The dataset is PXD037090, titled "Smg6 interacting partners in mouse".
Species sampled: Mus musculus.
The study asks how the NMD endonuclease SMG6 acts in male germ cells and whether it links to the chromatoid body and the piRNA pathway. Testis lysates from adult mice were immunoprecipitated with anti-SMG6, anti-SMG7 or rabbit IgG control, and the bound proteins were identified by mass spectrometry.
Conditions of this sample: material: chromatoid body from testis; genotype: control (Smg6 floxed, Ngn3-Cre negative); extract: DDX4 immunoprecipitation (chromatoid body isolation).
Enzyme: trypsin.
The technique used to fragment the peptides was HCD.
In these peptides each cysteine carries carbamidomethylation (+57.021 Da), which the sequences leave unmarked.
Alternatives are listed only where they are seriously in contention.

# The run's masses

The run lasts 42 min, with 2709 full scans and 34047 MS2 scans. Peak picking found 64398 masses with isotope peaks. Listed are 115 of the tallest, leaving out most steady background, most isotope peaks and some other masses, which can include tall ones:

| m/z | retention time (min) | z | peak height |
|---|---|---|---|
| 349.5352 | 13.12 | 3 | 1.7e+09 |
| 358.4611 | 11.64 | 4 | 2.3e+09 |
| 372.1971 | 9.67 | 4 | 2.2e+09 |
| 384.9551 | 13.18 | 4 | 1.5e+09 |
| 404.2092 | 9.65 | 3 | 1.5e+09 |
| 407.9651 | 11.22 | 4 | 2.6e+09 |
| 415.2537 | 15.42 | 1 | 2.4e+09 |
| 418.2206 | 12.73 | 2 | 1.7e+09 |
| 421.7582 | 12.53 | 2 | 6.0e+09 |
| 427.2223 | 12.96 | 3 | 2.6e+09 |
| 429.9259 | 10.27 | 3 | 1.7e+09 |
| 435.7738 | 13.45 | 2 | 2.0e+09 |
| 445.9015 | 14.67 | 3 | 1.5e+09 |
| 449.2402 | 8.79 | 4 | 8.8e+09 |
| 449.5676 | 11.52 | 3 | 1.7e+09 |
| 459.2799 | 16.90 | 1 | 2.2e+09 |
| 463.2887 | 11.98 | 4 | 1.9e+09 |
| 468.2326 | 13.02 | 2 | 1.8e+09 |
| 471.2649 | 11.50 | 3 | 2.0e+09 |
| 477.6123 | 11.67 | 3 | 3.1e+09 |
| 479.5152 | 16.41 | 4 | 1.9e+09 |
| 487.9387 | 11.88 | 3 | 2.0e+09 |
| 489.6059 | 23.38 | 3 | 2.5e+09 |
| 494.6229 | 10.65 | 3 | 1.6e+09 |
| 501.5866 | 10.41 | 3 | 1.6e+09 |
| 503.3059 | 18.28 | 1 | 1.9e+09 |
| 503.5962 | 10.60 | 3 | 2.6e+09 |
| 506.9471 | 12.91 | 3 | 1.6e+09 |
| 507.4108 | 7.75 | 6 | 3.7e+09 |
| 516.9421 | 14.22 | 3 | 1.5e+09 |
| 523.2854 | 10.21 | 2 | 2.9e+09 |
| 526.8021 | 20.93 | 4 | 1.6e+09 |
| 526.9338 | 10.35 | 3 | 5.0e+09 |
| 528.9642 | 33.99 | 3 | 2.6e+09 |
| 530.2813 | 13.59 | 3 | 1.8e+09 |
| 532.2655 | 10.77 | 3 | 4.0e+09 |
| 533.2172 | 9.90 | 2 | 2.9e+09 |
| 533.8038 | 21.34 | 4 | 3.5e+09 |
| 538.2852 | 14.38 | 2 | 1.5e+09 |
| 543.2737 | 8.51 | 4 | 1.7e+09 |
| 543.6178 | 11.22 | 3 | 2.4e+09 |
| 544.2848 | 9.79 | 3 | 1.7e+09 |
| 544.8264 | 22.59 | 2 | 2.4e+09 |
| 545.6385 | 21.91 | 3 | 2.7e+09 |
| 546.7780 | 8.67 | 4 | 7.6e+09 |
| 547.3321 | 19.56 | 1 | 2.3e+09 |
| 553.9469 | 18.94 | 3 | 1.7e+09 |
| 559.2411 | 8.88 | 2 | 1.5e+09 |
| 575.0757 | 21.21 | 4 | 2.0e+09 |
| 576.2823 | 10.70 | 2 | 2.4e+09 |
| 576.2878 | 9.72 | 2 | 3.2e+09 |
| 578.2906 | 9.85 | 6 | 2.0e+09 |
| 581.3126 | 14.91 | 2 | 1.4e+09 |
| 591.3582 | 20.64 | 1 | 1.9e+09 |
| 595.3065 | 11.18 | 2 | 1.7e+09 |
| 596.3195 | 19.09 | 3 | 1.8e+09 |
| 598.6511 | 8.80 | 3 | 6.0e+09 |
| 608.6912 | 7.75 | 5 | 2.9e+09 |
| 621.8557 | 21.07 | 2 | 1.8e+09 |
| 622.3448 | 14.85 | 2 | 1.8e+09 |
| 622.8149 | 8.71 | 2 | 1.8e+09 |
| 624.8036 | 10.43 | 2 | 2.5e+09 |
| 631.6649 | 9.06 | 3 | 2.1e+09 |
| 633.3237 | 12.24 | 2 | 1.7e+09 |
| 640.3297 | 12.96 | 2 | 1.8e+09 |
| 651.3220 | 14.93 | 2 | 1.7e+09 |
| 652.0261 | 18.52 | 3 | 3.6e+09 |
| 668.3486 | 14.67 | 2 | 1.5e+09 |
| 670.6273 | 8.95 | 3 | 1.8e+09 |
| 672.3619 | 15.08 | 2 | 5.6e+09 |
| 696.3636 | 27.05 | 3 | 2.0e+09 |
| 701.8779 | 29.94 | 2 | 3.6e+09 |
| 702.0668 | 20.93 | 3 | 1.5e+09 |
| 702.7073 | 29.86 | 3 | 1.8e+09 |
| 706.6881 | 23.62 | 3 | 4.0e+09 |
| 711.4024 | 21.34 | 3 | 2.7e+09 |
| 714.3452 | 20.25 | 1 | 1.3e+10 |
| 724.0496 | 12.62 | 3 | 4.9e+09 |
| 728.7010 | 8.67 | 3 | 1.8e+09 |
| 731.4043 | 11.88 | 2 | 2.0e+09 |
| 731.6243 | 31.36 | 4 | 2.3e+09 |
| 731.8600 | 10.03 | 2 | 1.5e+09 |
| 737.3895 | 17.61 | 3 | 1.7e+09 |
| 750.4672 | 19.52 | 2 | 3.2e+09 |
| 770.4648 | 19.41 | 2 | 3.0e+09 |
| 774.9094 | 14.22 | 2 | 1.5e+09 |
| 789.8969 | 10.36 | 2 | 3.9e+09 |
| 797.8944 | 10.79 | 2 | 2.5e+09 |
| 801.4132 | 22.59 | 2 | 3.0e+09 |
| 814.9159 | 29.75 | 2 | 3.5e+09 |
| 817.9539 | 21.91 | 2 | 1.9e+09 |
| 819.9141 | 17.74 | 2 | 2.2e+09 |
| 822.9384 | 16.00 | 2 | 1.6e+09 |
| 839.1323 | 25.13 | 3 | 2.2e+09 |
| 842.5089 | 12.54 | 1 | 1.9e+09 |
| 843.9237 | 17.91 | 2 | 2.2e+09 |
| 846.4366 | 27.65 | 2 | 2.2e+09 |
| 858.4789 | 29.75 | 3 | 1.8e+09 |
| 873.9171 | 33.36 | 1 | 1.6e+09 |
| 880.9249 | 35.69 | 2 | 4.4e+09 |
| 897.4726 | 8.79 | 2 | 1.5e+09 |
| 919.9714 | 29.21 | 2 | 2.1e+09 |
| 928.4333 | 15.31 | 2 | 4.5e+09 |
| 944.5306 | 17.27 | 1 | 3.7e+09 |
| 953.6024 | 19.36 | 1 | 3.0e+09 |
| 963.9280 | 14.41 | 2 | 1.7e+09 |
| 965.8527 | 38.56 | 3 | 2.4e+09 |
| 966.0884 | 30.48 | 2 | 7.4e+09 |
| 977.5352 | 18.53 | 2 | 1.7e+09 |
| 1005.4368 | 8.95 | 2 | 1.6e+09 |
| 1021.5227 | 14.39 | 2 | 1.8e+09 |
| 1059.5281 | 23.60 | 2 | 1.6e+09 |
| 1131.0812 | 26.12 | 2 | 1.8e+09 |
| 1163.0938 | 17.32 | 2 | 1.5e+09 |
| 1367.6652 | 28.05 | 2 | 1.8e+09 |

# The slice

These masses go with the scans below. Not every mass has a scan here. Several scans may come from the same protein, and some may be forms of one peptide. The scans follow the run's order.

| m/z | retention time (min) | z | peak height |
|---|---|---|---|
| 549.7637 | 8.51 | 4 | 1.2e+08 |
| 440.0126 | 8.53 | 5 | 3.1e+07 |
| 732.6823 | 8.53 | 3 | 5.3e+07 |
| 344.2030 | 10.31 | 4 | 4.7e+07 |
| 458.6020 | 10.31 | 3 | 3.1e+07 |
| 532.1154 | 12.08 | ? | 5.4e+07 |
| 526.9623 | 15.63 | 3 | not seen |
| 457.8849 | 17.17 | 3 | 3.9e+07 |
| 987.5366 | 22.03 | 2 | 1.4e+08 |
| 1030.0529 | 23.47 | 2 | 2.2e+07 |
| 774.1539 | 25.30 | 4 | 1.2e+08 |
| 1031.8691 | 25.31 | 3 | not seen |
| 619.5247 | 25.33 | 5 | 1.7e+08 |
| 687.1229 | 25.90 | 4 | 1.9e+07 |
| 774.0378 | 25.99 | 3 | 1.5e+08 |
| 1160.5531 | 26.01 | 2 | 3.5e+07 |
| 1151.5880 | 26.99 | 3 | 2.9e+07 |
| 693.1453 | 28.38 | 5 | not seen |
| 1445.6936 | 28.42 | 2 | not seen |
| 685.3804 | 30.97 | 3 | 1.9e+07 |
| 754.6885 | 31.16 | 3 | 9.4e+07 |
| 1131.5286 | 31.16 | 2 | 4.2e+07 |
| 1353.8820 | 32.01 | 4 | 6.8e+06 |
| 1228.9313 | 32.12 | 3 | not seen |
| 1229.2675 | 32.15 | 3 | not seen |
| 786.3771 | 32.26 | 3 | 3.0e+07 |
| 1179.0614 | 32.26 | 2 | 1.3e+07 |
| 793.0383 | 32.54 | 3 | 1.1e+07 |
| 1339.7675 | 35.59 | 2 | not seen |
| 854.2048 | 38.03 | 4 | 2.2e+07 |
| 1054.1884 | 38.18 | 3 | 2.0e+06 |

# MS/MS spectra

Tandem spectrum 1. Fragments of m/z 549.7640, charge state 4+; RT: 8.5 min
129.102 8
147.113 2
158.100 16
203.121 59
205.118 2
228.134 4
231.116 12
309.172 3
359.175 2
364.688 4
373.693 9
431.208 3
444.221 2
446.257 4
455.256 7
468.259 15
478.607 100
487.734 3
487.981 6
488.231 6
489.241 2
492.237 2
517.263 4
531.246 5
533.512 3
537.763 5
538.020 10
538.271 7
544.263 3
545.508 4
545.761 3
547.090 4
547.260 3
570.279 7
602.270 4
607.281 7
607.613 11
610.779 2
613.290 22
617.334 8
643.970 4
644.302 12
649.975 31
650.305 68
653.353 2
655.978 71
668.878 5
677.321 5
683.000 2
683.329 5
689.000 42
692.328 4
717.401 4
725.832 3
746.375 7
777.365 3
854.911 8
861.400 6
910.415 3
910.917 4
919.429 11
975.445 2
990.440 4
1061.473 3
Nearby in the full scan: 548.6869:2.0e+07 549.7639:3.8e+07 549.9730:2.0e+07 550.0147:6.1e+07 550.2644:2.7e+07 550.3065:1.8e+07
Peaks accounted for: {"147.113": "y1 +K", "617.334": "y5", "309.172": "y5(2+)", "746.375": "y6 +E", "373.693": "y6(2+)", "861.400": "y7 +D", "431.208": "y7(2+)", "487.734": "y8(2+) +L", "725.832": "b12(2+)", "129.102": "y1-H2O", "364.688": "y6-H2O(2+)", "545.508": "precursor-NH3(4+)", "545.761": "precursor-NH3(4+) iso1"}
Peptide call: YRPDLIDFDSLDEQNVEK, probability 90%
Source protein: [F-actin]-monooxygenase MICAL3 (Mical3, Q8CJ19)

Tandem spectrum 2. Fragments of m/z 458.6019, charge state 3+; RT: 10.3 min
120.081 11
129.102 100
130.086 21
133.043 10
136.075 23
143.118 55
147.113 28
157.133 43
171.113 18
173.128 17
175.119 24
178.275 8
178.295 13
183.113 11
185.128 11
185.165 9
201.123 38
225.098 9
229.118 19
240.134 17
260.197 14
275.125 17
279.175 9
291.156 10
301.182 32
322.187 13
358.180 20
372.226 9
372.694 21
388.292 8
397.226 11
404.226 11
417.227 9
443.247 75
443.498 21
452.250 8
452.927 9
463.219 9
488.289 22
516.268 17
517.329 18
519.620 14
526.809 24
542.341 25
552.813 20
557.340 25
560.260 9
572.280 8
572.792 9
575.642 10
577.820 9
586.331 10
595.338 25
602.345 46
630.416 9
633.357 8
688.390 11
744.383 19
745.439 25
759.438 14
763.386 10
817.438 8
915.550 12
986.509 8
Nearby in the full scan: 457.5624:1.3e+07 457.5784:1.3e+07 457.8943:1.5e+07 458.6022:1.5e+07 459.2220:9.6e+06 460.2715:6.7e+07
Peaks accounted for: {"147.113": "y1 +K", "260.197": "y2 +I", "388.292": "y3 +K", "517.329": "y4 +E", "630.416": "y5 +L", "745.439": "y6 +D", "915.550": "y8 +GI", "526.809": "y9(2+) +H", "595.338": "y10(2+) +H", "397.226": "y10(3+)", "185.128": "b2 +AL", "322.187": "b3 +H", "516.268": "b5 +HG", "744.383": "b7 +ID", "372.694": "b7(2+)", "986.509": "b9 +LE", "129.102": "y1-H2O", "130.086": "y1-NH3", "586.331": "y10-H2O(2+)", "157.133": "a2", "452.927": "precursor-NH3(3+)"}
Peptide call: ALHHGIDLEKIK, probability 99%
Source protein: Aspartate--tRNA ligase, cytoplasmic (Dars1, Q922B2)

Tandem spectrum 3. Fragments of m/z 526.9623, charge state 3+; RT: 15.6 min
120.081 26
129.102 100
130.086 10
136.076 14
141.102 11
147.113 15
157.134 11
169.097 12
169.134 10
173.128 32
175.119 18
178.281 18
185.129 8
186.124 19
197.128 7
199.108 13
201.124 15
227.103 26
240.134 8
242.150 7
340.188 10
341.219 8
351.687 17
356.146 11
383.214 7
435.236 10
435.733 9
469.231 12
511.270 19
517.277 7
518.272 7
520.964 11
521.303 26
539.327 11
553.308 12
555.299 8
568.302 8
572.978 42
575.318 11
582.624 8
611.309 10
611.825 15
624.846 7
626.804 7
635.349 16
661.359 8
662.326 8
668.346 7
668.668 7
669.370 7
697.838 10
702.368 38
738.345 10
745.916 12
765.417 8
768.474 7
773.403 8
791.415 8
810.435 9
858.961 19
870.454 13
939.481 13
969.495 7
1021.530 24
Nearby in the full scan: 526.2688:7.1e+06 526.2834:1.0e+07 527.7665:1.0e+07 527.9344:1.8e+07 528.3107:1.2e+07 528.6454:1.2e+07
Peaks accounted for: {"147.113": "y1 +K", "702.368": "y6", "351.687": "y6(2+)", "773.403": "y7 +A", "870.454": "y8 +P", "435.733": "y8(2+)", "669.370": "y12(2+)", "242.150": "b2 +IQ", "129.102": "y1-H2O", "130.086": "y1-NH3", "520.964": "precursor-H2O(3+)"}
Peptide call: IQKPELPAPELESK, probability 90%
Source protein: EF-hand domain-containing protein 1 (Efhc1, Q9D9T8)

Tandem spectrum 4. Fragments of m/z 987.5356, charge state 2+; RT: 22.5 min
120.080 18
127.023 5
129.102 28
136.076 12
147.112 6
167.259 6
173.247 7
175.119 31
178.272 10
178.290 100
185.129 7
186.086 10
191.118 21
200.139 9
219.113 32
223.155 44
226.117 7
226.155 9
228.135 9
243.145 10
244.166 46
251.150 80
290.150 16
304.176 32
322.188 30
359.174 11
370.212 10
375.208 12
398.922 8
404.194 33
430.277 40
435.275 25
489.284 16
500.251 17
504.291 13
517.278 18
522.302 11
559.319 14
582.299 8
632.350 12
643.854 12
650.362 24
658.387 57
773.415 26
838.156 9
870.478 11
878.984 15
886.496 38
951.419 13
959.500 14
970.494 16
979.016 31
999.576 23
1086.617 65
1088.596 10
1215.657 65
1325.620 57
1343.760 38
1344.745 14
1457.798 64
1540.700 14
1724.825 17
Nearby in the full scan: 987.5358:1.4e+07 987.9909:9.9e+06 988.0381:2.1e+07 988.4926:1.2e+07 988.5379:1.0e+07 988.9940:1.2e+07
Peaks accounted for: {"175.119": "y1 +R", "430.277": "y4 +GVV", "559.319": "y5 +E", "658.387": "y6 +V", "773.415": "y7 +D", "886.496": "y8 +I", "999.576": "y9 +I", "1086.617": "y10 +S", "1215.657": "y11 +E", "1343.760": "y12 +K", "1457.798": "y13 +N", "219.113": "b2 +FA", "290.150": "b3 +A", "404.194": "b4 +N", "517.278": "b5 +I", "500.251": "b5-NH3", "191.118": "a2", "489.284": "a5", "979.016": "precursor-NH3(2+)", "186.086": "internal AN", "200.139": "internal NI-CO", "228.135": "internal NI", "243.145": "internal NK", "120.080": "F immonium"}
Peptide call: FAANINKESIIDVEGVVR, probability 99%
Source protein: Aspartate--tRNA ligase, cytoplasmic (Dars1, Q922B2)

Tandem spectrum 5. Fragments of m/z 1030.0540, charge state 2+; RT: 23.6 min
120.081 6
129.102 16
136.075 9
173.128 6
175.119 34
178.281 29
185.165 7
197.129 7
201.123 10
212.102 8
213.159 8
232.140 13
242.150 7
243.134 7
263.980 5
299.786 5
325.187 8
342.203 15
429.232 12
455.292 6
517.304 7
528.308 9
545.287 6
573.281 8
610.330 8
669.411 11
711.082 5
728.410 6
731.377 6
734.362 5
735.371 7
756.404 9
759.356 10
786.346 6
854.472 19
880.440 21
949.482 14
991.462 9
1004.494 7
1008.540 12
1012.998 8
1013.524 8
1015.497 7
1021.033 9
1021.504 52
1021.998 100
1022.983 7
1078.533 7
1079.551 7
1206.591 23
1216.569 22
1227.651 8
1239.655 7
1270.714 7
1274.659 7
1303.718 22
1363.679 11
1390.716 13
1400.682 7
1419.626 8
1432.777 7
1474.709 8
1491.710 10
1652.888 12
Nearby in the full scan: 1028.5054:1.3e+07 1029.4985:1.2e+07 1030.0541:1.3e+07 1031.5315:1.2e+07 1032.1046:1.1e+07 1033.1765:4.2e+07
Peaks accounted for: {"175.119": "y1 +R", "232.140": "y2 +G", "669.411": "y6", "1303.718": "y11", "1432.777": "y12 +E", "242.150": "b3 +AGL", "756.404": "b8", "1227.651": "b12", "1390.716": "b13 +Y", "610.330": "b7-NH3", "735.371": "b14-H2O(2+)", "728.410": "a8", "325.187": "internal PNI", "120.081": "F immonium", "136.075": "Y immonium"}
Peptide call: AGLAGTREPQFVYPNILGR, probability 90%
Source protein: Actin-related protein T3 (Actrt3, Q8BXF8)

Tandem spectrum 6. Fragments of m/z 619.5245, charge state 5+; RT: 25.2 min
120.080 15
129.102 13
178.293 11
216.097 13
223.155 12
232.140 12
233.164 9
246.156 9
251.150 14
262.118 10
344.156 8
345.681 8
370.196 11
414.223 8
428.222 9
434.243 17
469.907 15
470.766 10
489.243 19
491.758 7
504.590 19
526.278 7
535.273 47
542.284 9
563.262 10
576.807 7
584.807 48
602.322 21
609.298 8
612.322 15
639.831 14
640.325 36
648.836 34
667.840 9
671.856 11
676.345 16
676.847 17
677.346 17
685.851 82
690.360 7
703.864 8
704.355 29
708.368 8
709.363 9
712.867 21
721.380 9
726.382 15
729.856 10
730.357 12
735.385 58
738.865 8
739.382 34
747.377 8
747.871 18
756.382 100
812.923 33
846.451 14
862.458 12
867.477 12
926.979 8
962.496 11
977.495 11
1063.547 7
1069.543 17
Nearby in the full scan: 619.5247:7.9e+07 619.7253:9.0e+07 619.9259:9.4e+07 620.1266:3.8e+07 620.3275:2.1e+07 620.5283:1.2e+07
Peaks accounted for: {"232.140": "y2 +GR", "489.243": "y4 +QE", "602.322": "y5 +L", "739.382": "y6 +H", "370.196": "y6(2+)", "867.477": "y7 +K", "434.243": "y7(2+)", "491.758": "y8(2+) +D", "1069.543": "y9 +S", "535.273": "y9(2+)", "584.807": "y10(2+) +V", "648.836": "y11(2+) +Q", "712.867": "y12(2+) +Q", "756.382": "y13(2+) +S", "504.590": "y13(3+)", "812.923": "y14(2+) +I", "542.284": "y14(3+)", "862.458": "y15(2+) +V", "926.979": "y16(2+) +E", "962.496": "y17(2+) +A", "1063.547": "y19(2+) +TT", "709.363": "y19(3+)", "251.150": "b2 +HI", "609.298": "b5 +DDK", "708.368": "b6 +V", "428.222": "b7(2+) +F", "685.851": "b12(2+)", "735.385": "b13(2+) +V", "344.156": "y3-NH3", "721.380": "y6-H2O", "639.831": "y11-H2O(2+)", "640.325": "y11-NH3(2+)", "703.864": "y12-H2O(2+)", "704.355": "y12-NH3(2+)", "747.377": "y13-H2O(2+)", "747.871": "y13-NH3(2+)", "690.360": "b6-H2O", "345.681": "b6-H2O(2+)", "526.278": "b9-H2O(2+)", "576.807": "b10-H2O(2+)", "612.322": "b11-H2O(2+)", "676.847": "b12-H2O(2+)", "726.382": "b13-H2O(2+)", "223.155": "a2", "216.097": "internal SQ", "120.080": "F immonium", "677.346": "b12-H2O(2+) iso1"}
Peptide call: HIDDKVFLTTAEVISQQVSDKHLQEGR, probability 99%
Source protein: NADP-dependent malic enzyme (Me1, P06801)

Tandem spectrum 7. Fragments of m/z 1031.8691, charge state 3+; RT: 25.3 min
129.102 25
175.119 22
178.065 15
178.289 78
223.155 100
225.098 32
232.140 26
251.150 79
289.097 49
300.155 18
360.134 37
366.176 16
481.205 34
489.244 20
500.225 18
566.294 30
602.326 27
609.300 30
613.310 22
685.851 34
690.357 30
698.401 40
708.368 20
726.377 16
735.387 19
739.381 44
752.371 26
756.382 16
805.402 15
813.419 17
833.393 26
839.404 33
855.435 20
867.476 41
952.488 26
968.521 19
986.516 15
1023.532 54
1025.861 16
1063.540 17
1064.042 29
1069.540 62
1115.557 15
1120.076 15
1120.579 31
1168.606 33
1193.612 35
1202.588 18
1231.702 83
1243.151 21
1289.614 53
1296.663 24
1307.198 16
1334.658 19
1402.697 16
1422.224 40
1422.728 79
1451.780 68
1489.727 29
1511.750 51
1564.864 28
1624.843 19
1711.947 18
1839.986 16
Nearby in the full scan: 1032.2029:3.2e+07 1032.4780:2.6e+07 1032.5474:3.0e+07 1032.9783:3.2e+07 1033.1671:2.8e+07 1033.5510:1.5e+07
The same neutral mass as scan 6, at another charge and at about the same time. Shared peaks include scan 6's y2, y4, y5, y6, y7, y9, y13(2+) and y19(2+).
Peaks accounted for: {"175.119": "y1 +R", "232.140": "y2 +G", "489.244": "y4 +QE", "602.326": "y5 +L", "739.381": "y6 +H", "867.476": "y7 +K", "1069.540": "y9 +SD", "1168.606": "y10 +V", "1296.663": "y11 +Q", "1511.750": "y13 +SQ", "756.382": "y13(2+)", "1624.843": "y14 +I", "1063.540": "y19(2+)", "1120.076": "y20(2+) +L", "1193.612": "y21(2+) +F", "1243.151": "y22(2+) +V", "1307.198": "y23(2+) +K", "1422.224": "y25(2+) +DD", "251.150": "b2 +HI", "366.176": "b3 +D", "481.205": "b4 +D", "609.300": "b5 +K", "708.368": "b6 +V", "855.435": "b7 +F", "968.521": "b8 +L", "685.851": "b12(2+)", "735.387": "b13(2+) +V", "690.357": "b6-H2O", "726.377": "b13-H2O(2+)", "1422.728": "b25-H2O(2+)", "223.155": "a2", "1025.861": "precursor-H2O(3+)", "300.155": "internal AEV", "1064.042": "y19(2+) iso1", "1120.579": "y20(2+) iso1"}
Peptide call: HIDDKVFLTTAEVISQQVSDKHLQEGR, probability 99%
Source protein: NADP-dependent malic enzyme (Me1, P06801)
Probably mixed in: HSQFIGYPITLFVEKER [z=2] - b2 225.098, b4 500.225, b5 613.310, b7 833.393, y10 1231.702, y12 1451.780, y13 1564.864, y14 1711.947

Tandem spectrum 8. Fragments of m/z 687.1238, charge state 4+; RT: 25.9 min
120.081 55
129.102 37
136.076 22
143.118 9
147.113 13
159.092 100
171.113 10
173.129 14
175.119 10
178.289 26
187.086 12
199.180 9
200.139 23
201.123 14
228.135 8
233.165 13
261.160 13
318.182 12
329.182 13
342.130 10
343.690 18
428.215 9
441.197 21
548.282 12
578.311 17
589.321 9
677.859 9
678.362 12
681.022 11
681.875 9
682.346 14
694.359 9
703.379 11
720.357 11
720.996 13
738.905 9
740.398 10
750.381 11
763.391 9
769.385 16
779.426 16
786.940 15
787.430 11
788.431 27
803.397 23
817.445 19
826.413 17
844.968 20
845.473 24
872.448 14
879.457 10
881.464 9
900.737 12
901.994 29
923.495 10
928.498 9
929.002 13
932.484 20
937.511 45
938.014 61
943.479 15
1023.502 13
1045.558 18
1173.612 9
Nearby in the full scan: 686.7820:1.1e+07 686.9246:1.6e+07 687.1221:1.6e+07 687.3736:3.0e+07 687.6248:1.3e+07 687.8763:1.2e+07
Peaks accounted for: {"147.113": "y1 +K", "173.129": "y3(2+) +VV", "589.321": "y5 +ED", "343.690": "y6(2+) +P", "872.448": "y7 +W", "943.479": "y8 +A", "171.113": "b2 +GL", "318.182": "b3 +F", "738.905": "b14(2+)", "788.431": "b15(2+) +V", "844.968": "b16(2+) +L", "901.994": "b17(2+) +N", "937.511": "b18(2+) +A", "129.102": "y1-H2O", "428.215": "y7-NH3(2+)", "923.495": "y17-NH3(2+)", "779.426": "b15-H2O(2+)", "928.498": "b18-H2O(2+)", "929.002": "b18-NH3(2+)", "143.118": "a2", "200.139": "internal LN-CO", "201.123": "internal IS", "228.135": "internal LN", "233.165": "internal LF-CO", "261.160": "internal LF", "342.130": "internal PED", "441.197": "internal PEDV", "120.081": "F immonium", "159.092": "W immonium", "845.473": "b16(2+) iso1", "938.014": "b18(2+) iso1"}
Peptide call: GLFISIHDKGHIASVLNAWPEDVVK, probability 90%
Source protein: NADP-dependent malic enzyme (Me1, P06801)

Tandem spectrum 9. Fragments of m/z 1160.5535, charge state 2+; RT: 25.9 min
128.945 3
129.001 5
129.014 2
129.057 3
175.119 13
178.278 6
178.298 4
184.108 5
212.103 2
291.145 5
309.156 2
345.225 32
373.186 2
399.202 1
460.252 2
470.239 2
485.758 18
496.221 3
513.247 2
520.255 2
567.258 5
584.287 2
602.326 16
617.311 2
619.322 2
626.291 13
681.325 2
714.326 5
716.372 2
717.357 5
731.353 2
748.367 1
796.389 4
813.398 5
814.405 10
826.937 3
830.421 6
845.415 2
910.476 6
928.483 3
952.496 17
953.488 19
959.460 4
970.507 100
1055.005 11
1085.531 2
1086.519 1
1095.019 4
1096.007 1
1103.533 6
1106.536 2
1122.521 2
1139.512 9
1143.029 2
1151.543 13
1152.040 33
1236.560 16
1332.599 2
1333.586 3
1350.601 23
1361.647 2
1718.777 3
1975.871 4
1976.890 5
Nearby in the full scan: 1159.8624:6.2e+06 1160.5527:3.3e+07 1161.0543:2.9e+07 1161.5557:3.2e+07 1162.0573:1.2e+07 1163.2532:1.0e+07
Peaks accounted for: {"175.119": "y1 +R", "345.225": "y3 +AV", "460.252": "y4 +D", "602.326": "y6 +AA", "717.357": "y7 +D", "970.507": "y9 +PR", "1085.531": "y10 +D", "1361.647": "y12 +FE", "681.325": "y12(2+)", "1055.005": "y19(2+)", "1103.533": "y20(2+) +P", "212.103": "b2 +NP", "309.156": "b3 +P", "513.247": "b5 +GF", "584.287": "b6 +A", "731.353": "b7 +F", "830.421": "b8 +V", "959.460": "b9 +E", "1106.536": "b10 +F", "1350.601": "b12 +ED", "1718.777": "b15 +PRD", "1975.871": "b18 +AAD", "952.496": "y9-H2O", "953.488": "y9-NH3", "1095.019": "y20-NH3(2+)", "291.145": "b3-H2O", "496.221": "b5-NH3", "567.258": "b6-NH3", "714.326": "b7-NH3", "813.398": "b8-NH3", "1332.599": "b12-H2O", "1333.586": "b12-NH3", "184.108": "a2", "1151.543": "precursor-H2O(2+)", "1152.040": "precursor-NH3(2+)", "373.186": "internal PGFA", "399.202": "internal PPGF", "470.239": "internal PPGFA", "520.255": "internal PGFAF", "617.311": "internal PPGFAF", "619.322": "internal PGFAFV", "626.291": "internal PRDAAD", "1976.890": "b18 iso1"}
Peptide call: NPPGFAFVEFEDPRDAADAVR, probability 99%
Source protein: Serine/arginine-rich splicing factor 3 (Srsf3, P84104)

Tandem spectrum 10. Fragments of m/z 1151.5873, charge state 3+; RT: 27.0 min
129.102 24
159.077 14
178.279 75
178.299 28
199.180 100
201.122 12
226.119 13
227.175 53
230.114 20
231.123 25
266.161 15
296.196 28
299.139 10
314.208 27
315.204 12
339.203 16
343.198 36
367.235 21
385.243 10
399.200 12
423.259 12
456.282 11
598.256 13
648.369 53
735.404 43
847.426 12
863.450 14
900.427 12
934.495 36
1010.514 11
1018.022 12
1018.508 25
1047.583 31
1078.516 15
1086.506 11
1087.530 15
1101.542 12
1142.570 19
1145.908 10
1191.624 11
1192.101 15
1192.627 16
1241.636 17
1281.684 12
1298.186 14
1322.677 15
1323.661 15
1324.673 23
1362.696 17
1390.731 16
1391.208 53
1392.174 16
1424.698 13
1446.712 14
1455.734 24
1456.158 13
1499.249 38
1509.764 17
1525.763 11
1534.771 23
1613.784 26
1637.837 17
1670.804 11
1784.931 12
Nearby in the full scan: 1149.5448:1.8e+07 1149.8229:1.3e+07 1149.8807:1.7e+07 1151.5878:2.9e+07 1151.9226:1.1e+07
Peaks accounted for: {"423.259": "y3 +LYK", "648.369": "y5 +PQ", "735.404": "y6 +S", "863.450": "y7 +Q", "934.495": "y8 +A", "1047.583": "y9 +L", "1281.684": "y11 +AY", "1509.764": "y13 +NN", "1637.837": "y14 +K", "1784.931": "y15 +F", "1018.022": "y17(2+) +SY", "1191.624": "y20(2+) +FTV", "1362.696": "y24(2+)", "1391.208": "y25(2+) +G", "1455.734": "y26(2+) +E", "1499.249": "y27(2+) +S", "1534.771": "y28(2+) +A", "1613.784": "y30(2+) +SA", "227.175": "b2 +II", "314.208": "b3 +S", "385.243": "b4 +A", "456.282": "b5 +A", "129.102": "y1-H2O", "1192.627": "y10-H2O", "1446.712": "y26-H2O(2+)", "1525.763": "y28-H2O(2+)", "296.196": "b3-H2O", "367.235": "b4-H2O", "199.180": "a2", "1145.908": "precursor-NH3(3+)", "159.077": "internal SA", "201.122": "internal IS", "226.119": "internal PQ", "230.114": "internal SAA", "339.203": "internal PQL", "343.198": "internal ISAA"}
Peptide call: IISAASEGGAN[+0.9840]VFTVSYFKNNAYLAQSPQLYK, probability 25% or something unlisted, probability 75%
Source protein: Aspartate--tRNA ligase, cytoplasmic (Dars1, Q922B2), if the peptide is right

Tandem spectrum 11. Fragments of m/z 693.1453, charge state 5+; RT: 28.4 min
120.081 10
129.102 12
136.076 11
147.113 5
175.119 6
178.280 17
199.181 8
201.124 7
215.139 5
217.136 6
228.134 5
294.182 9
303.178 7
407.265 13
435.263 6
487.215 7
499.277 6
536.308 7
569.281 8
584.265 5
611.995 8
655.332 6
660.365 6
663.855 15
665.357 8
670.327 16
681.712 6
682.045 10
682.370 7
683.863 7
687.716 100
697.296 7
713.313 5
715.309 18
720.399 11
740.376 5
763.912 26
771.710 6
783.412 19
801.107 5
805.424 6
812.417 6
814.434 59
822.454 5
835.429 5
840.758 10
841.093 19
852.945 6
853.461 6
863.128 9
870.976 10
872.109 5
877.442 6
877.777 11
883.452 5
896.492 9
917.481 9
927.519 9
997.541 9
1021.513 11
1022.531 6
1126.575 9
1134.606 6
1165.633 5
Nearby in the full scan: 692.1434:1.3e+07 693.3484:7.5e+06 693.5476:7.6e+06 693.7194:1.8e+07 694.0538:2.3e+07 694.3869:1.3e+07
Peaks accounted for: {"147.113": "y1 +K", "665.357": "y5", "1021.513": "y8 +DQI", "1134.606": "y9 +I", "840.758": "y22(3+)", "883.452": "y23(3+) +Q", "487.215": "b5", "584.265": "b6 +P", "715.309": "b7 +M", "129.102": "y1-H2O", "697.296": "b7-H2O", "841.093": "y22(3+) iso1"}
Peptide call: QATGEPMVQGTEESKVQDLDALIDQIHMHLK, probability 90%
Source protein: EF-hand domain-containing protein 1 (Efhc1, Q9D9T8)
Probably mixed in: QPLLTSLSIETILTHEQR [z=3] - y1 175.119, y2 303.178, y4 569.281, y5 670.327, y6 783.412, y7 896.492, y8 997.541

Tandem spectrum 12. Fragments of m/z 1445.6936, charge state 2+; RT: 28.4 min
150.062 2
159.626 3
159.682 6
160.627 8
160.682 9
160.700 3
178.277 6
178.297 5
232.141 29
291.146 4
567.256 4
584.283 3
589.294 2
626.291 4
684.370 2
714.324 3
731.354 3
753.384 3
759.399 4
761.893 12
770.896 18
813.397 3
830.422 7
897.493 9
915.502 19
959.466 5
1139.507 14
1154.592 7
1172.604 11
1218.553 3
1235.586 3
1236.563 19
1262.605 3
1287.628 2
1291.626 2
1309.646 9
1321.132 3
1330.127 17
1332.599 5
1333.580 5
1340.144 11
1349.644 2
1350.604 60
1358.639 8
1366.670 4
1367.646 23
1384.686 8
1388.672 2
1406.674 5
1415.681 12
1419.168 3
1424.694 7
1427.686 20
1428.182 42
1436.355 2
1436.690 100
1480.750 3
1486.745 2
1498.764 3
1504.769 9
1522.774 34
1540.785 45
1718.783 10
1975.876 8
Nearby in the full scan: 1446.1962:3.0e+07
Relative to scan 9, this peptide measures about 570.28 Da heavier. Shared peaks include scan 9's b6, b7, b8, b9, b12, b15 and b18. Moved by the same mass, divided by the ion's charge: scan 9's y3 to 915.502 (y8 here), y6 to 1172.604 (y11 here), y7 to 1287.628 (y12 here), y9 to 1540.785 (y14 here), y19(2+) to 1340.144 (y24(2+) here).
Peaks accounted for: {"232.141": "y2 +GR", "589.294": "y5 +ELD", "915.502": "y8 +AVR", "1172.604": "y11 +AAD", "1287.628": "y12 +D", "1540.785": "y14 +PR", "770.896": "y14(2+)", "1291.626": "y23(2+)", "1340.144": "y24(2+) +P", "1388.672": "y25(2+) +P", "584.283": "b6", "731.354": "b7 +F", "830.422": "b8 +V", "959.466": "b9 +E", "1235.586": "b11 +FE", "1350.604": "b12 +D", "1718.783": "b15 +PRD", "1975.876": "b18 +AAD", "1330.127": "b24(2+)", "1358.639": "b25(2+) +G", "897.493": "y8-H2O", "1154.592": "y11-H2O", "1522.774": "y14-H2O", "761.893": "y14-H2O(2+)", "291.146": "b3-H2O", "567.256": "b6-NH3", "714.324": "b7-NH3", "813.397": "b8-NH3", "1218.553": "b11-NH3", "1332.599": "b12-H2O", "1333.580": "b12-NH3", "1321.132": "b24-H2O(2+)", "1349.644": "b25-H2O(2+)", "1436.690": "precursor-H2O(2+)", "626.291": "internal PRDAAD"}
Peptide call: NPPGFAFVEFEDPRDAADAVRELDGR, probability 99%
Source protein: Serine/arginine-rich splicing factor 3 (Srsf3, P84104)

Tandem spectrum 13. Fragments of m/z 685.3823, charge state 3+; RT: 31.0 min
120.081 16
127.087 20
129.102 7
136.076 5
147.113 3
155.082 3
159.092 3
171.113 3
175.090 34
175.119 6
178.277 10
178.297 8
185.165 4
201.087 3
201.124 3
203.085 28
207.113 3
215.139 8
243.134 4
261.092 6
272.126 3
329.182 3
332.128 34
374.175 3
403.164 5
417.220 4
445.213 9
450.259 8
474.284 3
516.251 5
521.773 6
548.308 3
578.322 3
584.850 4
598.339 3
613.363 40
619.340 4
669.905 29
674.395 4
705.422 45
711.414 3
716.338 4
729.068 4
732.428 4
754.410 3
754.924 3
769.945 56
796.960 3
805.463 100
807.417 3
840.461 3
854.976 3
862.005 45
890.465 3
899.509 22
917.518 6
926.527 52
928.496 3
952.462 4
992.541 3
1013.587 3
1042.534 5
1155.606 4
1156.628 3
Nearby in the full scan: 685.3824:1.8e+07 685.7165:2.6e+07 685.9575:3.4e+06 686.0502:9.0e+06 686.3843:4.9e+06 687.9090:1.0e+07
Peaks accounted for: {"175.119": "y1 +R", "474.284": "y3 +LW", "674.395": "y5 +TV", "899.509": "y7 +PQ", "450.259": "y7(2+)", "584.850": "y9(2+) +RI", "613.363": "y10(2+) +G", "669.905": "y11(2+) +L", "705.422": "y12(2+) +A", "769.945": "y13(2+) +E", "805.463": "y14(2+) +A", "862.005": "y15(2+) +I", "926.527": "y16(2+) +E", "203.085": "b2 +AM", "332.128": "b3 +E", "445.213": "b4 +I", "516.251": "b5 +A", "1042.534": "b10", "521.773": "b10(2+)", "917.518": "y16-H2O(2+)", "175.090": "a2", "417.220": "a4", "171.113": "internal LG", "201.087": "internal AE", "201.124": "internal TV", "215.139": "internal EI-CO", "243.134": "internal EI", "261.092": "internal ME", "272.126": "internal AEA", "329.182": "internal QTV", "374.175": "internal MEI", "159.092": "W immonium"}
Peptide call: AMEIAEALGRIPQTVLWR, probability 90%
Source protein: UDP-glucuronosyltransferase 1A7 (Ugt1a7, Q6ZQM8) (or a close relative)

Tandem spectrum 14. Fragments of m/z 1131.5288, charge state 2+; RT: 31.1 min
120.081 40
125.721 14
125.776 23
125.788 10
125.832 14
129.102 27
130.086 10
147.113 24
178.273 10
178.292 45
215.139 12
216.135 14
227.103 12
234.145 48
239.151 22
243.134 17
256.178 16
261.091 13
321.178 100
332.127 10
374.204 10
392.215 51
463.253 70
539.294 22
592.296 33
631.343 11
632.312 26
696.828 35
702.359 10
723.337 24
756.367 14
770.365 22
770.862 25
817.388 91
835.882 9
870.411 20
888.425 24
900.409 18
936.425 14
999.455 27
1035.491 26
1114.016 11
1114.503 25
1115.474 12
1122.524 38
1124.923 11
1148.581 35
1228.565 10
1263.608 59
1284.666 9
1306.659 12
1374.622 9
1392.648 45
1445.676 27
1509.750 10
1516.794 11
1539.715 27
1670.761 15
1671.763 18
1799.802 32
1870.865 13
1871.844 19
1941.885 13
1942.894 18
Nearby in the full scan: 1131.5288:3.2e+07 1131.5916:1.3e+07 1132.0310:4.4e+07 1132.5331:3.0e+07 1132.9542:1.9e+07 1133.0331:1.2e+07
Peaks accounted for: {"147.113": "y1 +K", "234.145": "y2 +S", "321.178": "y3 +S", "392.215": "y4 +A", "463.253": "y5 +A", "592.296": "y6 +E", "723.337": "y7 +M", "870.411": "y8 +F", "999.455": "y9 +E", "1374.622": "y12 +FLD", "1445.676": "y13 +A", "256.178": "b2 +VR", "539.294": "b5 +GPE", "702.359": "b6 +Y", "817.388": "b7 +D", "888.425": "b8 +A", "1035.491": "b9 +F", "1148.581": "b10 +L", "1263.608": "b11 +D", "632.312": "b11(2+)", "1392.648": "b12 +E", "696.828": "b12(2+)", "1539.715": "b13 +F", "770.365": "b13(2+)", "1670.761": "b14 +M", "835.882": "b14(2+)", "1799.802": "b15 +E", "900.409": "b15(2+)", "1941.885": "b17 +AA", "129.102": "y1-H2O", "130.086": "y1-NH3", "216.135": "y2-H2O", "374.204": "y4-H2O", "239.151": "b2-NH3", "1122.524": "precursor-H2O(2+)", "227.103": "internal PE", "261.091": "internal ME", "332.127": "internal MEA", "120.081": "F immonium", "770.862": "b13(2+) iso1", "1671.763": "b14 iso1", "1942.894": "b17 iso1"}
Peptide call: VRGPEYDAFLDEFMEAASSK, probability 90%
Source protein: NADP-dependent malic enzyme (Me1, P06801)

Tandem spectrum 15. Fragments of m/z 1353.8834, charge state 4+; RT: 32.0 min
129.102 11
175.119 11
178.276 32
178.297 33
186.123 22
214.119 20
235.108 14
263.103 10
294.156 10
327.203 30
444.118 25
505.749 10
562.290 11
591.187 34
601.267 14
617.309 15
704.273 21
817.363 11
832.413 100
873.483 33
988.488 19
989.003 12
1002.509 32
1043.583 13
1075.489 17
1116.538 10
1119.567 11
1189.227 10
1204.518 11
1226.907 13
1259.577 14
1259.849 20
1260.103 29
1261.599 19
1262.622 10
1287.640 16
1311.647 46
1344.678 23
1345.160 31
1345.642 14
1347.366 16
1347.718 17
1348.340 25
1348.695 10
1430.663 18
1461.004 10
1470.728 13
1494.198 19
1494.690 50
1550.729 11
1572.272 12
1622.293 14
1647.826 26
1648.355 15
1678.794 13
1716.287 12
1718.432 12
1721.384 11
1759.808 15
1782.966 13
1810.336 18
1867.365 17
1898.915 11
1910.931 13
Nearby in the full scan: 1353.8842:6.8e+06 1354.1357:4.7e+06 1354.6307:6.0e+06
Peaks accounted for: nothing assigned
Peptide call: unknown

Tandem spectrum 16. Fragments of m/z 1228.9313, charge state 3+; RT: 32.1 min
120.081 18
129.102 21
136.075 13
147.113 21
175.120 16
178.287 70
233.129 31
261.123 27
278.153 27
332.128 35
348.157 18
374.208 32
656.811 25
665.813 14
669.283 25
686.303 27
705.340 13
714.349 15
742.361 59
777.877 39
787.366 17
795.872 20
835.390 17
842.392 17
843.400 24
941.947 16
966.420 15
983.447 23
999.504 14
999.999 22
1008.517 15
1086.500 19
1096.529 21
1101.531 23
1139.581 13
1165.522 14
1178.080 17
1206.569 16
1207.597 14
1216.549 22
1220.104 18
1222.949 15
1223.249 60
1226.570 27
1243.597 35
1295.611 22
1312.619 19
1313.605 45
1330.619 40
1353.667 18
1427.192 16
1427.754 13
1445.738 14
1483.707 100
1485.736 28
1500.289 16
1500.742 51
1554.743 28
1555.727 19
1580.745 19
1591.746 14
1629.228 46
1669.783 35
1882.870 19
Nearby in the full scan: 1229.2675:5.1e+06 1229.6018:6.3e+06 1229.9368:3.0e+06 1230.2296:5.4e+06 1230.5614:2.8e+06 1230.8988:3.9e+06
Peaks accounted for: {"147.113": "y1 +K", "278.153": "y2 +M", "842.392": "y7", "1101.531": "y9 +KM", "1216.549": "y10 +D", "1483.707": "y13 +PGI", "742.361": "y13(2+)", "1554.743": "y14 +A", "777.877": "y14(2+)", "1669.783": "y15 +D", "835.390": "y15(2+)", "1882.870": "y17 +NV", "941.947": "y17(2+)", "1178.080": "y21(2+)", "686.303": "b5", "983.447": "b8 +PEA", "1096.529": "b9 +L", "1243.597": "b10 +F", "1330.619": "b11 +S", "665.813": "b11(2+)", "714.349": "b12(2+) +P", "795.872": "b13(2+) +Y", "1008.517": "b17(2+)", "129.102": "y1-H2O", "261.123": "y2-NH3", "374.208": "y3-NH3", "669.283": "b5-NH3", "966.420": "b8-NH3", "1226.570": "b10-NH3", "1312.619": "b11-H2O", "1313.605": "b11-NH3", "656.811": "b11-H2O(2+)", "705.340": "b12-H2O(2+)", "787.366": "b13-NH3(2+)", "843.400": "b14-H2O(2+)", "999.504": "b17-H2O(2+)", "999.999": "b17-NH3(2+)", "1222.949": "precursor-H2O(3+)", "1223.249": "precursor-NH3(3+)", "348.157": "internal SPY", "120.081": "F immonium", "136.075": "Y immonium"}
Peptide call: QLFHCPEALFSPYLVNVDAPGIDKMCFGSIMK, probability 99%
Source protein: Actin-related protein T3 (Actrt3, Q8BXF8)

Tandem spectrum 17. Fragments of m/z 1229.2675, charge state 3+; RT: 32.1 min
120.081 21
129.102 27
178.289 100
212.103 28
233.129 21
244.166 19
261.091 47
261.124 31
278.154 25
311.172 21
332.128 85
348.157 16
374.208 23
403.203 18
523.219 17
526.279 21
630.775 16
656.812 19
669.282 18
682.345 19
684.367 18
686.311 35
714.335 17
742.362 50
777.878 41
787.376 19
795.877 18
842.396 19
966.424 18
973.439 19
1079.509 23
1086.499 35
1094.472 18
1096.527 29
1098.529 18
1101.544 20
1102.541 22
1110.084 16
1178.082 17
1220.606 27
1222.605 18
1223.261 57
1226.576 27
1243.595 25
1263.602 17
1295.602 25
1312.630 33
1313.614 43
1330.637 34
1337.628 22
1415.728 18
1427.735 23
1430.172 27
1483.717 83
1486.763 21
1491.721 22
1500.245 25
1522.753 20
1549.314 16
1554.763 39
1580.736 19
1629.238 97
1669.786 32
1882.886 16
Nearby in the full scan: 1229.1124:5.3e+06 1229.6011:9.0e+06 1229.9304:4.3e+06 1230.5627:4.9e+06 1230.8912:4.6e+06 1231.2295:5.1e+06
Peaks accounted for: {"278.154": "y2 +MK", "842.396": "y7", "973.439": "y8 +M", "1101.544": "y9 +K", "1483.717": "y13", "742.362": "y13(2+)", "1554.763": "y14 +A", "777.878": "y14(2+)", "1669.786": "y15 +D", "1882.886": "y17 +NV", "1178.082": "y21(2+)", "1500.245": "y27(2+)", "526.279": "b4", "686.311": "b5 +C", "1096.527": "b9", "1243.595": "b10 +F", "1330.637": "b11 +S", "714.335": "b12(2+) +P", "795.877": "b13(2+) +Y", "129.102": "y1-H2O", "261.124": "y2-NH3", "374.208": "y3-NH3", "1491.721": "y27-NH3(2+)", "669.282": "b5-NH3", "966.424": "b8-NH3", "1079.509": "b9-NH3", "1226.576": "b10-NH3", "1312.630": "b11-H2O", "1313.614": "b11-NH3", "656.812": "b11-H2O(2+)", "787.376": "b13-NH3(2+)", "1223.261": "precursor-NH3(3+)", "348.157": "internal SPY", "120.081": "F immonium", "1102.541": "y9 iso1"}
Peptide call: QLFHCPEALFSPYLVNVDAPGIDKMCFGSIMK selected as M+1, probability 90%
Source protein: Actin-related protein T3 (Actrt3, Q8BXF8)

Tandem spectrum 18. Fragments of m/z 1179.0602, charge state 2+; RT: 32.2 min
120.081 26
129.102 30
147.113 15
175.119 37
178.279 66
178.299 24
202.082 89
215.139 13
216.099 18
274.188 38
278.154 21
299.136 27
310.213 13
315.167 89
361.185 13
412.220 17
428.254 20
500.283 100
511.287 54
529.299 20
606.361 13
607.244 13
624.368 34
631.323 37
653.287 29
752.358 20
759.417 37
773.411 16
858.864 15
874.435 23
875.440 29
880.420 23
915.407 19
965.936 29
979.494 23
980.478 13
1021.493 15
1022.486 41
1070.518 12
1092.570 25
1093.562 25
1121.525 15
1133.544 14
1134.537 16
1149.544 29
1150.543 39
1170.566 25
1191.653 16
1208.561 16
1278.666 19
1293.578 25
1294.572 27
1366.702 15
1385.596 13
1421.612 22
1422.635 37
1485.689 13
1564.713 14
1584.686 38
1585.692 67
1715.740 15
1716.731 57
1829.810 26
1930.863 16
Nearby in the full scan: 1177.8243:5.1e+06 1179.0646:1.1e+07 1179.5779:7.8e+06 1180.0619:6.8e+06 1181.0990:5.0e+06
Peaks accounted for: {"175.119": "y1 +R", "274.188": "y2 +V", "500.283": "y4 +PE", "631.323": "y5 +M", "759.417": "y6 +K", "1133.544": "y9 +MQD", "1293.578": "y10 +C", "1584.686": "y12 +YQ", "1715.740": "y13 +M", "202.082": "b2 +SN", "315.167": "b3 +I", "428.254": "b4 +L", "529.299": "b5 +T", "511.287": "b5-H2O", "624.368": "b6-H2O", "215.139": "internal LT", "1294.572": "y10 iso1", "1585.692": "y12 iso1"}
Peptide call: SNILTLMYQCMQDKMPEVR, probability 99%
Source protein: Transportin-1 (Tnpo1, Q8BFY9)

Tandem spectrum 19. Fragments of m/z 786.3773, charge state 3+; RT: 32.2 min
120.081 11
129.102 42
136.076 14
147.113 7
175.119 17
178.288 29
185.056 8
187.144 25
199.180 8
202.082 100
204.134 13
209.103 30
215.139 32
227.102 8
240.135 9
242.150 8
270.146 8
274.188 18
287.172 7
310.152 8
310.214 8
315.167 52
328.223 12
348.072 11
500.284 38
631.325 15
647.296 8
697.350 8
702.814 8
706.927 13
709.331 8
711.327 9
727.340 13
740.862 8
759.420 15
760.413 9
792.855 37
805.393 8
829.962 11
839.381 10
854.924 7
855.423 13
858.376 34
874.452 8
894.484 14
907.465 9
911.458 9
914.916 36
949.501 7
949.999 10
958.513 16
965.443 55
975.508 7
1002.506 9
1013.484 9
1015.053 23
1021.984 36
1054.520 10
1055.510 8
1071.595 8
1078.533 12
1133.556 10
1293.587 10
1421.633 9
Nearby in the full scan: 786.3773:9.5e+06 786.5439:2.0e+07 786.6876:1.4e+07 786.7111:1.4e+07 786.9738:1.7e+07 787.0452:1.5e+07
The same neutral mass as scan 18, in a different charge state and at about the same time. The peaks in common include that scan's b3, y1, y2, y4, y5, y6, y9 and y10.
Peaks accounted for: {"175.119": "y1 +R", "274.188": "y2 +V", "500.284": "y4 +PE", "631.325": "y5 +M", "759.420": "y6 +K", "874.452": "y7 +D", "1002.506": "y8 +Q", "1133.556": "y9 +M", "1293.587": "y10 +C", "647.296": "y10(2+)", "1421.633": "y11 +Q", "711.327": "y11(2+)", "792.855": "y12(2+) +Y", "858.376": "y13(2+) +M", "914.916": "y14(2+) +L", "965.443": "y15(2+) +T", "1021.984": "y16(2+) +L", "1078.533": "y17(2+) +I", "202.082": "b2 +SN", "315.167": "b3 +I", "702.814": "y11-NH3(2+)", "185.056": "b2-NH3", "287.172": "a3", "187.144": "internal LT-CO", "215.139": "internal LT", "227.102": "internal PE", "310.214": "internal ILT-H2O", "328.223": "internal ILT", "136.076": "Y immonium"}
Peptide call: SNILTLMYQCMQDKMPEVR, probability 99%
Source protein: Transportin-1 (Tnpo1, Q8BFY9)

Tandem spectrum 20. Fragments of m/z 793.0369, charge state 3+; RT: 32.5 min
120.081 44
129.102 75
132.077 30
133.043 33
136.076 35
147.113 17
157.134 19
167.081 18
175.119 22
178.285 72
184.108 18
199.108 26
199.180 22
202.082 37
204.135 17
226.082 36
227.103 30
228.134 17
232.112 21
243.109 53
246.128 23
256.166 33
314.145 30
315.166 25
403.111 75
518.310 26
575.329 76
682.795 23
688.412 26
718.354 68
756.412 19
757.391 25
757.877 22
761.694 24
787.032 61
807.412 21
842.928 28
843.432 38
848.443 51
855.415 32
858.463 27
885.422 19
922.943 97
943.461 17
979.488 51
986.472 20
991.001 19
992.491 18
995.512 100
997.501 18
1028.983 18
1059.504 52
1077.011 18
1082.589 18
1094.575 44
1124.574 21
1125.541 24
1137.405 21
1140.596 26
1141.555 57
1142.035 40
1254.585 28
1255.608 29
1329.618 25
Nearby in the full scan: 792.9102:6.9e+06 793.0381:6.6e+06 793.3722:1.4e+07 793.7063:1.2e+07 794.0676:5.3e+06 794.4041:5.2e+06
Peaks accounted for: {"175.119": "y1 +R", "518.310": "y4 +PVF", "575.329": "y5 +G", "688.412": "y6 +I", "848.443": "y7 +C", "995.512": "y8 +F", "1094.575": "y9 +V", "807.412": "y13(2+)", "842.928": "y14(2+) +A", "922.943": "y15(2+) +C", "979.488": "y16(2+) +I", "1059.504": "y17(2+) +C", "403.111": "b3-NH3", "1137.405": "b9-H2O", "682.795": "b11-H2O(2+)", "232.112": "a2", "787.032": "precursor-H2O(3+)", "120.081": "F immonium", "133.043": "C(cam) immonium", "843.432": "y14(2+) iso1"}
Peptide call: QMCICADFEKVFCIGPVFR, probability 99%
Source protein: Aspartate--tRNA ligase, cytoplasmic (Dars1, Q922B2)

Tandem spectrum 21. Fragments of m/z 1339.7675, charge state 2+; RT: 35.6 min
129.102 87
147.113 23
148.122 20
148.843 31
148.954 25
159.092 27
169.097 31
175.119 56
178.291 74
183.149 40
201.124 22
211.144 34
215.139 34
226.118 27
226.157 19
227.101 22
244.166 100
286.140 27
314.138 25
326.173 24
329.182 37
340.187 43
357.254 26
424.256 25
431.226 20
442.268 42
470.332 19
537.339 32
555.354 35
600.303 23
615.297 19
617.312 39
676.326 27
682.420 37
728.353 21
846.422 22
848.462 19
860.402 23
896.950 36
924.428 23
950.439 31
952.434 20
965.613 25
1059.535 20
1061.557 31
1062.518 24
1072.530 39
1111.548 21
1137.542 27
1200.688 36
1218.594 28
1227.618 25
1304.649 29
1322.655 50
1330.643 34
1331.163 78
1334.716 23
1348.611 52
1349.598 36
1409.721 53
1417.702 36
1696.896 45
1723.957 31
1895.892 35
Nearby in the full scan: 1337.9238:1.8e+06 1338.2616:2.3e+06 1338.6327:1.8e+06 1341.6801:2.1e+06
Peaks accounted for: {"147.113": "y1 +K", "244.166": "y2 +P", "357.254": "y3 +L", "470.332": "y4 +L", "682.420": "y6 +PD", "1409.721": "y12", "848.462": "y15(2+) +ASK", "329.182": "b4", "442.268": "b5 +I", "555.354": "b6 +L", "129.102": "y1-H2O", "226.157": "y2-H2O", "1334.716": "y11-H2O", "424.256": "b5-H2O", "537.339": "b6-H2O", "965.613": "b10-H2O", "326.173": "internal PDL", "159.092": "W immonium"}
Peptide call: ATVGILITTIASKGELQNWPDLLPK, probability 90%
Source protein: Transportin-1 (Tnpo1, Q8BFY9)

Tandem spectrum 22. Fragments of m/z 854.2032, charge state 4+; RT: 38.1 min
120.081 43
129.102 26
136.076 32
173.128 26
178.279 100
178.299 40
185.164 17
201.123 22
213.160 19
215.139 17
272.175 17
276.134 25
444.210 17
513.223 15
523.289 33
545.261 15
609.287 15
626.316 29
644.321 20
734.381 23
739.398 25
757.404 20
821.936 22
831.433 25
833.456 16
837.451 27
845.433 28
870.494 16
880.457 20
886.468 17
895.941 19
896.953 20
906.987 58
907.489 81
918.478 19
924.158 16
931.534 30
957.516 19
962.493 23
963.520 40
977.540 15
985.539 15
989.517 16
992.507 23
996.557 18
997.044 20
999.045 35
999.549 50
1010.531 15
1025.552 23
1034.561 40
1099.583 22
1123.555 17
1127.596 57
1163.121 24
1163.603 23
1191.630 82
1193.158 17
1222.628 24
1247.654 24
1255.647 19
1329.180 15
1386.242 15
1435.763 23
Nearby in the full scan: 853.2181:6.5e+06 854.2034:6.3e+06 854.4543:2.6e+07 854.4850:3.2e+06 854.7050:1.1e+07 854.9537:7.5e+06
Peaks accounted for: {"992.507": "y9", "1123.555": "y10 +M", "1222.628": "y11 +V", "821.936": "y15(2+)", "906.987": "y17(2+) +GI", "963.520": "y18(2+) +L", "999.045": "y19(2+) +A", "1034.561": "y20(2+) +A", "1127.596": "y22(2+) +GE", "1163.121": "y23(2+) +A", "1191.630": "y24(2+) +G", "1255.647": "y25(2+) +Q", "837.451": "y25(3+)", "1329.180": "y26(2+) +F", "886.468": "y26(3+)", "924.158": "y27(3+) +L", "201.123": "b2 +LS", "444.210": "b4 +DQ", "545.261": "b5 +T", "644.321": "b6 +V", "757.404": "b7 +L", "129.102": "y1-H2O", "1025.552": "y20-H2O(2+)", "626.316": "b6-H2O", "739.398": "b7-H2O", "173.128": "a2", "185.164": "internal VL-CO", "213.160": "internal VL", "276.134": "internal FQ", "120.081": "F immonium", "907.489": "y17(2+) iso1", "999.549": "y19(2+) iso1"}
Peptide call: LSDQTVLFQGAGEAALGIAHLVVMAMEKEGLSK, probability 99%
Source protein: NADP-dependent malic enzyme (Me1, P06801)

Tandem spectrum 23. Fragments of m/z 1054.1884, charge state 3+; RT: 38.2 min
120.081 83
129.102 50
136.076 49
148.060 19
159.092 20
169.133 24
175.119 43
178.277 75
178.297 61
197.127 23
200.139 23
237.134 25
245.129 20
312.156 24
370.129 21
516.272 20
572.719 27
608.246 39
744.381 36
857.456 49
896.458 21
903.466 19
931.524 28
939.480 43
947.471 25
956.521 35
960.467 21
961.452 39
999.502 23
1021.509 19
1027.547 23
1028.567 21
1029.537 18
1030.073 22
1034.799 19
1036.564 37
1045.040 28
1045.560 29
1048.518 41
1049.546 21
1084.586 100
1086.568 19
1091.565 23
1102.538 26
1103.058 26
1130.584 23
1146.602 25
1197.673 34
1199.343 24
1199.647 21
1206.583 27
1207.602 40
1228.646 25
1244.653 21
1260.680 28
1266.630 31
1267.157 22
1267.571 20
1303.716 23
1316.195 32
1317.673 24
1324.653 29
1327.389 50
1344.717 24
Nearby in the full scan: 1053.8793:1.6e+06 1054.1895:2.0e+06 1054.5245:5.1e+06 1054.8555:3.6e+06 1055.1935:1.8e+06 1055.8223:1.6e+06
Peaks accounted for: {"175.119": "y1 +R", "516.272": "y4 +FGH", "744.381": "y6 +EV", "857.456": "y7 +I", "956.521": "y8 +V", "1084.586": "y10 +GA", "1197.673": "y11 +I", "1344.717": "y12 +F", "939.480": "y17(2+)", "1102.538": "y19(2+) +YY", "1207.602": "y21(2+) +PI", "1048.518": "precursor-NH3(3+)", "312.156": "internal PVD", "120.081": "F immonium", "136.076": "Y immonium"}
Peptide call: SFSPVDNPIYYSPSDFFIGAVIEVFGHR, probability 90%
Source protein: EF-hand domain-containing protein 1 (Efhc1, Q9D9T8)

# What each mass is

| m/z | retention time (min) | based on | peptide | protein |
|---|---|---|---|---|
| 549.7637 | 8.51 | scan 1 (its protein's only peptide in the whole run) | YRPDLIDFDSLDEQNVEK | Mical3 (rests on one peptide) |
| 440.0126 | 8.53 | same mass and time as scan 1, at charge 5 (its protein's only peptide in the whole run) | YRPDLIDFDSLDEQNVEK | Mical3 (rests on one peptide) |
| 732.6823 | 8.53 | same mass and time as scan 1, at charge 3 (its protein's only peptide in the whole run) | YRPDLIDFDSLDEQNVEK | Mical3 (rests on one peptide) |
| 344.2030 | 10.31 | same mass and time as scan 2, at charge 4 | ALHHGIDLEKIK | Dars1 |
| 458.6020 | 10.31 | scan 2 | ALHHGIDLEKIK | Dars1 |
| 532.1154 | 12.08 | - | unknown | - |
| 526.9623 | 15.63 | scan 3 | IQKPELPAPELESK | Efhc1 |
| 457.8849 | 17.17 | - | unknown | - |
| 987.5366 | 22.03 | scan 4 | FAANINKESIIDVEGVVR | Dars1 |
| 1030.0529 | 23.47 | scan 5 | AGLAGTREPQFVYPNILGR | Actrt3 |
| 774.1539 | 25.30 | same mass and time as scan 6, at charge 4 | HIDDKVFLTTAEVISQQVSDKHLQEGR | Me1 |
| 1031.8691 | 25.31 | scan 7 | HIDDKVFLTTAEVISQQVSDKHLQEGR | Me1 |
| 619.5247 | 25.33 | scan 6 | HIDDKVFLTTAEVISQQVSDKHLQEGR | Me1 |
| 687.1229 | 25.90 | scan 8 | GLFISIHDKGHIASVLNAWPEDVVK | Me1 |
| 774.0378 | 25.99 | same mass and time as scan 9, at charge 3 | NPPGFAFVEFEDPRDAADAVR | Srsf3 |
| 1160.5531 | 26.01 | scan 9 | NPPGFAFVEFEDPRDAADAVR | Srsf3 |
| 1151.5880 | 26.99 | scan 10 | IISAASEGGAN[+0.9840]VFTVSYFKNNAYLAQSPQLYK (only a guess) | Dars1, if the peptide is right |
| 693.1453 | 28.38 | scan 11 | QATGEPMVQGTEESKVQDLDALIDQIHMHLK | Efhc1 |
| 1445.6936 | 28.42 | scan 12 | NPPGFAFVEFEDPRDAADAVRELDGR | Srsf3 |
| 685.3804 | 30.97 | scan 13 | AMEIAEALGRIPQTVLWR | Ugt1a7 (or a close relative) |
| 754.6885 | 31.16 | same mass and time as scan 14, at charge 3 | VRGPEYDAFLDEFMEAASSK | Me1 |
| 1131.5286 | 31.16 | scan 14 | VRGPEYDAFLDEFMEAASSK | Me1 |
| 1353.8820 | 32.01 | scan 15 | unknown | - |
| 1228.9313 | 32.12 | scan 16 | QLFHCPEALFSPYLVNVDAPGIDKMCFGSIMK | Actrt3 |
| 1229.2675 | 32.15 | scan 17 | QLFHCPEALFSPYLVNVDAPGIDKMCFGSIMK selected as M+1 | Actrt3 |
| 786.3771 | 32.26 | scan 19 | SNILTLMYQCMQDKMPEVR | Tnpo1 |
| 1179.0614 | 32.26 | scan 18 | SNILTLMYQCMQDKMPEVR | Tnpo1 |
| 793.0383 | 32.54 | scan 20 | QMCICADFEKVFCIGPVFR | Dars1 |
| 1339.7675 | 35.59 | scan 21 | ATVGILITTIASKGELQNWPDLLPK | Tnpo1 |
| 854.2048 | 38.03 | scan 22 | LSDQTVLFQGAGEAALGIAHLVVMAMEKEGLSK | Me1 |
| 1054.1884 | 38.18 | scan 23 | SFSPVDNPIYYSPSDFFIGAVIEVFGHR | Efhc1 |

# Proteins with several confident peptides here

- Scans 2, 4 and 20: 3 peptides of Aspartate--tRNA ligase, cytoplasmic (Dars1, Q922B2). These scans cover residues 104-121, 255-273 and 442-453 of its 501 residues. Scan 10 may belong here too.
- Scans 3, 11 and 23: 3 peptides of EF-hand domain-containing protein 1 (Efhc1, Q9D9T8). These scans cover residues 475-502 and 535-579 of its 648 residues.
- Scans 5, 16 and 17: 2 peptides of Actin-related protein T3 (Actrt3, Q8BXF8). These scans cover residues 19-37 and 247-278 of its 369 residues.
- Scans 6, 7, 8, 14 and 22: 4 peptides of NADP-dependent malic enzyme (Me1, P06801). These scans cover residues 122-146, 216-235, 292-324 and 472-498 of its 572 residues.
- Scans 9 and 12: 2 peptides of Serine/arginine-rich splicing factor 3 (Srsf3, P84104). These scans cover residues 44-69 of its 164 residues.
- Scans 18, 19 and 21: 2 peptides of Transportin-1 (Tnpo1, Q8BFY9). These scans cover residues 116-140 and 674-692 of its 898 residues.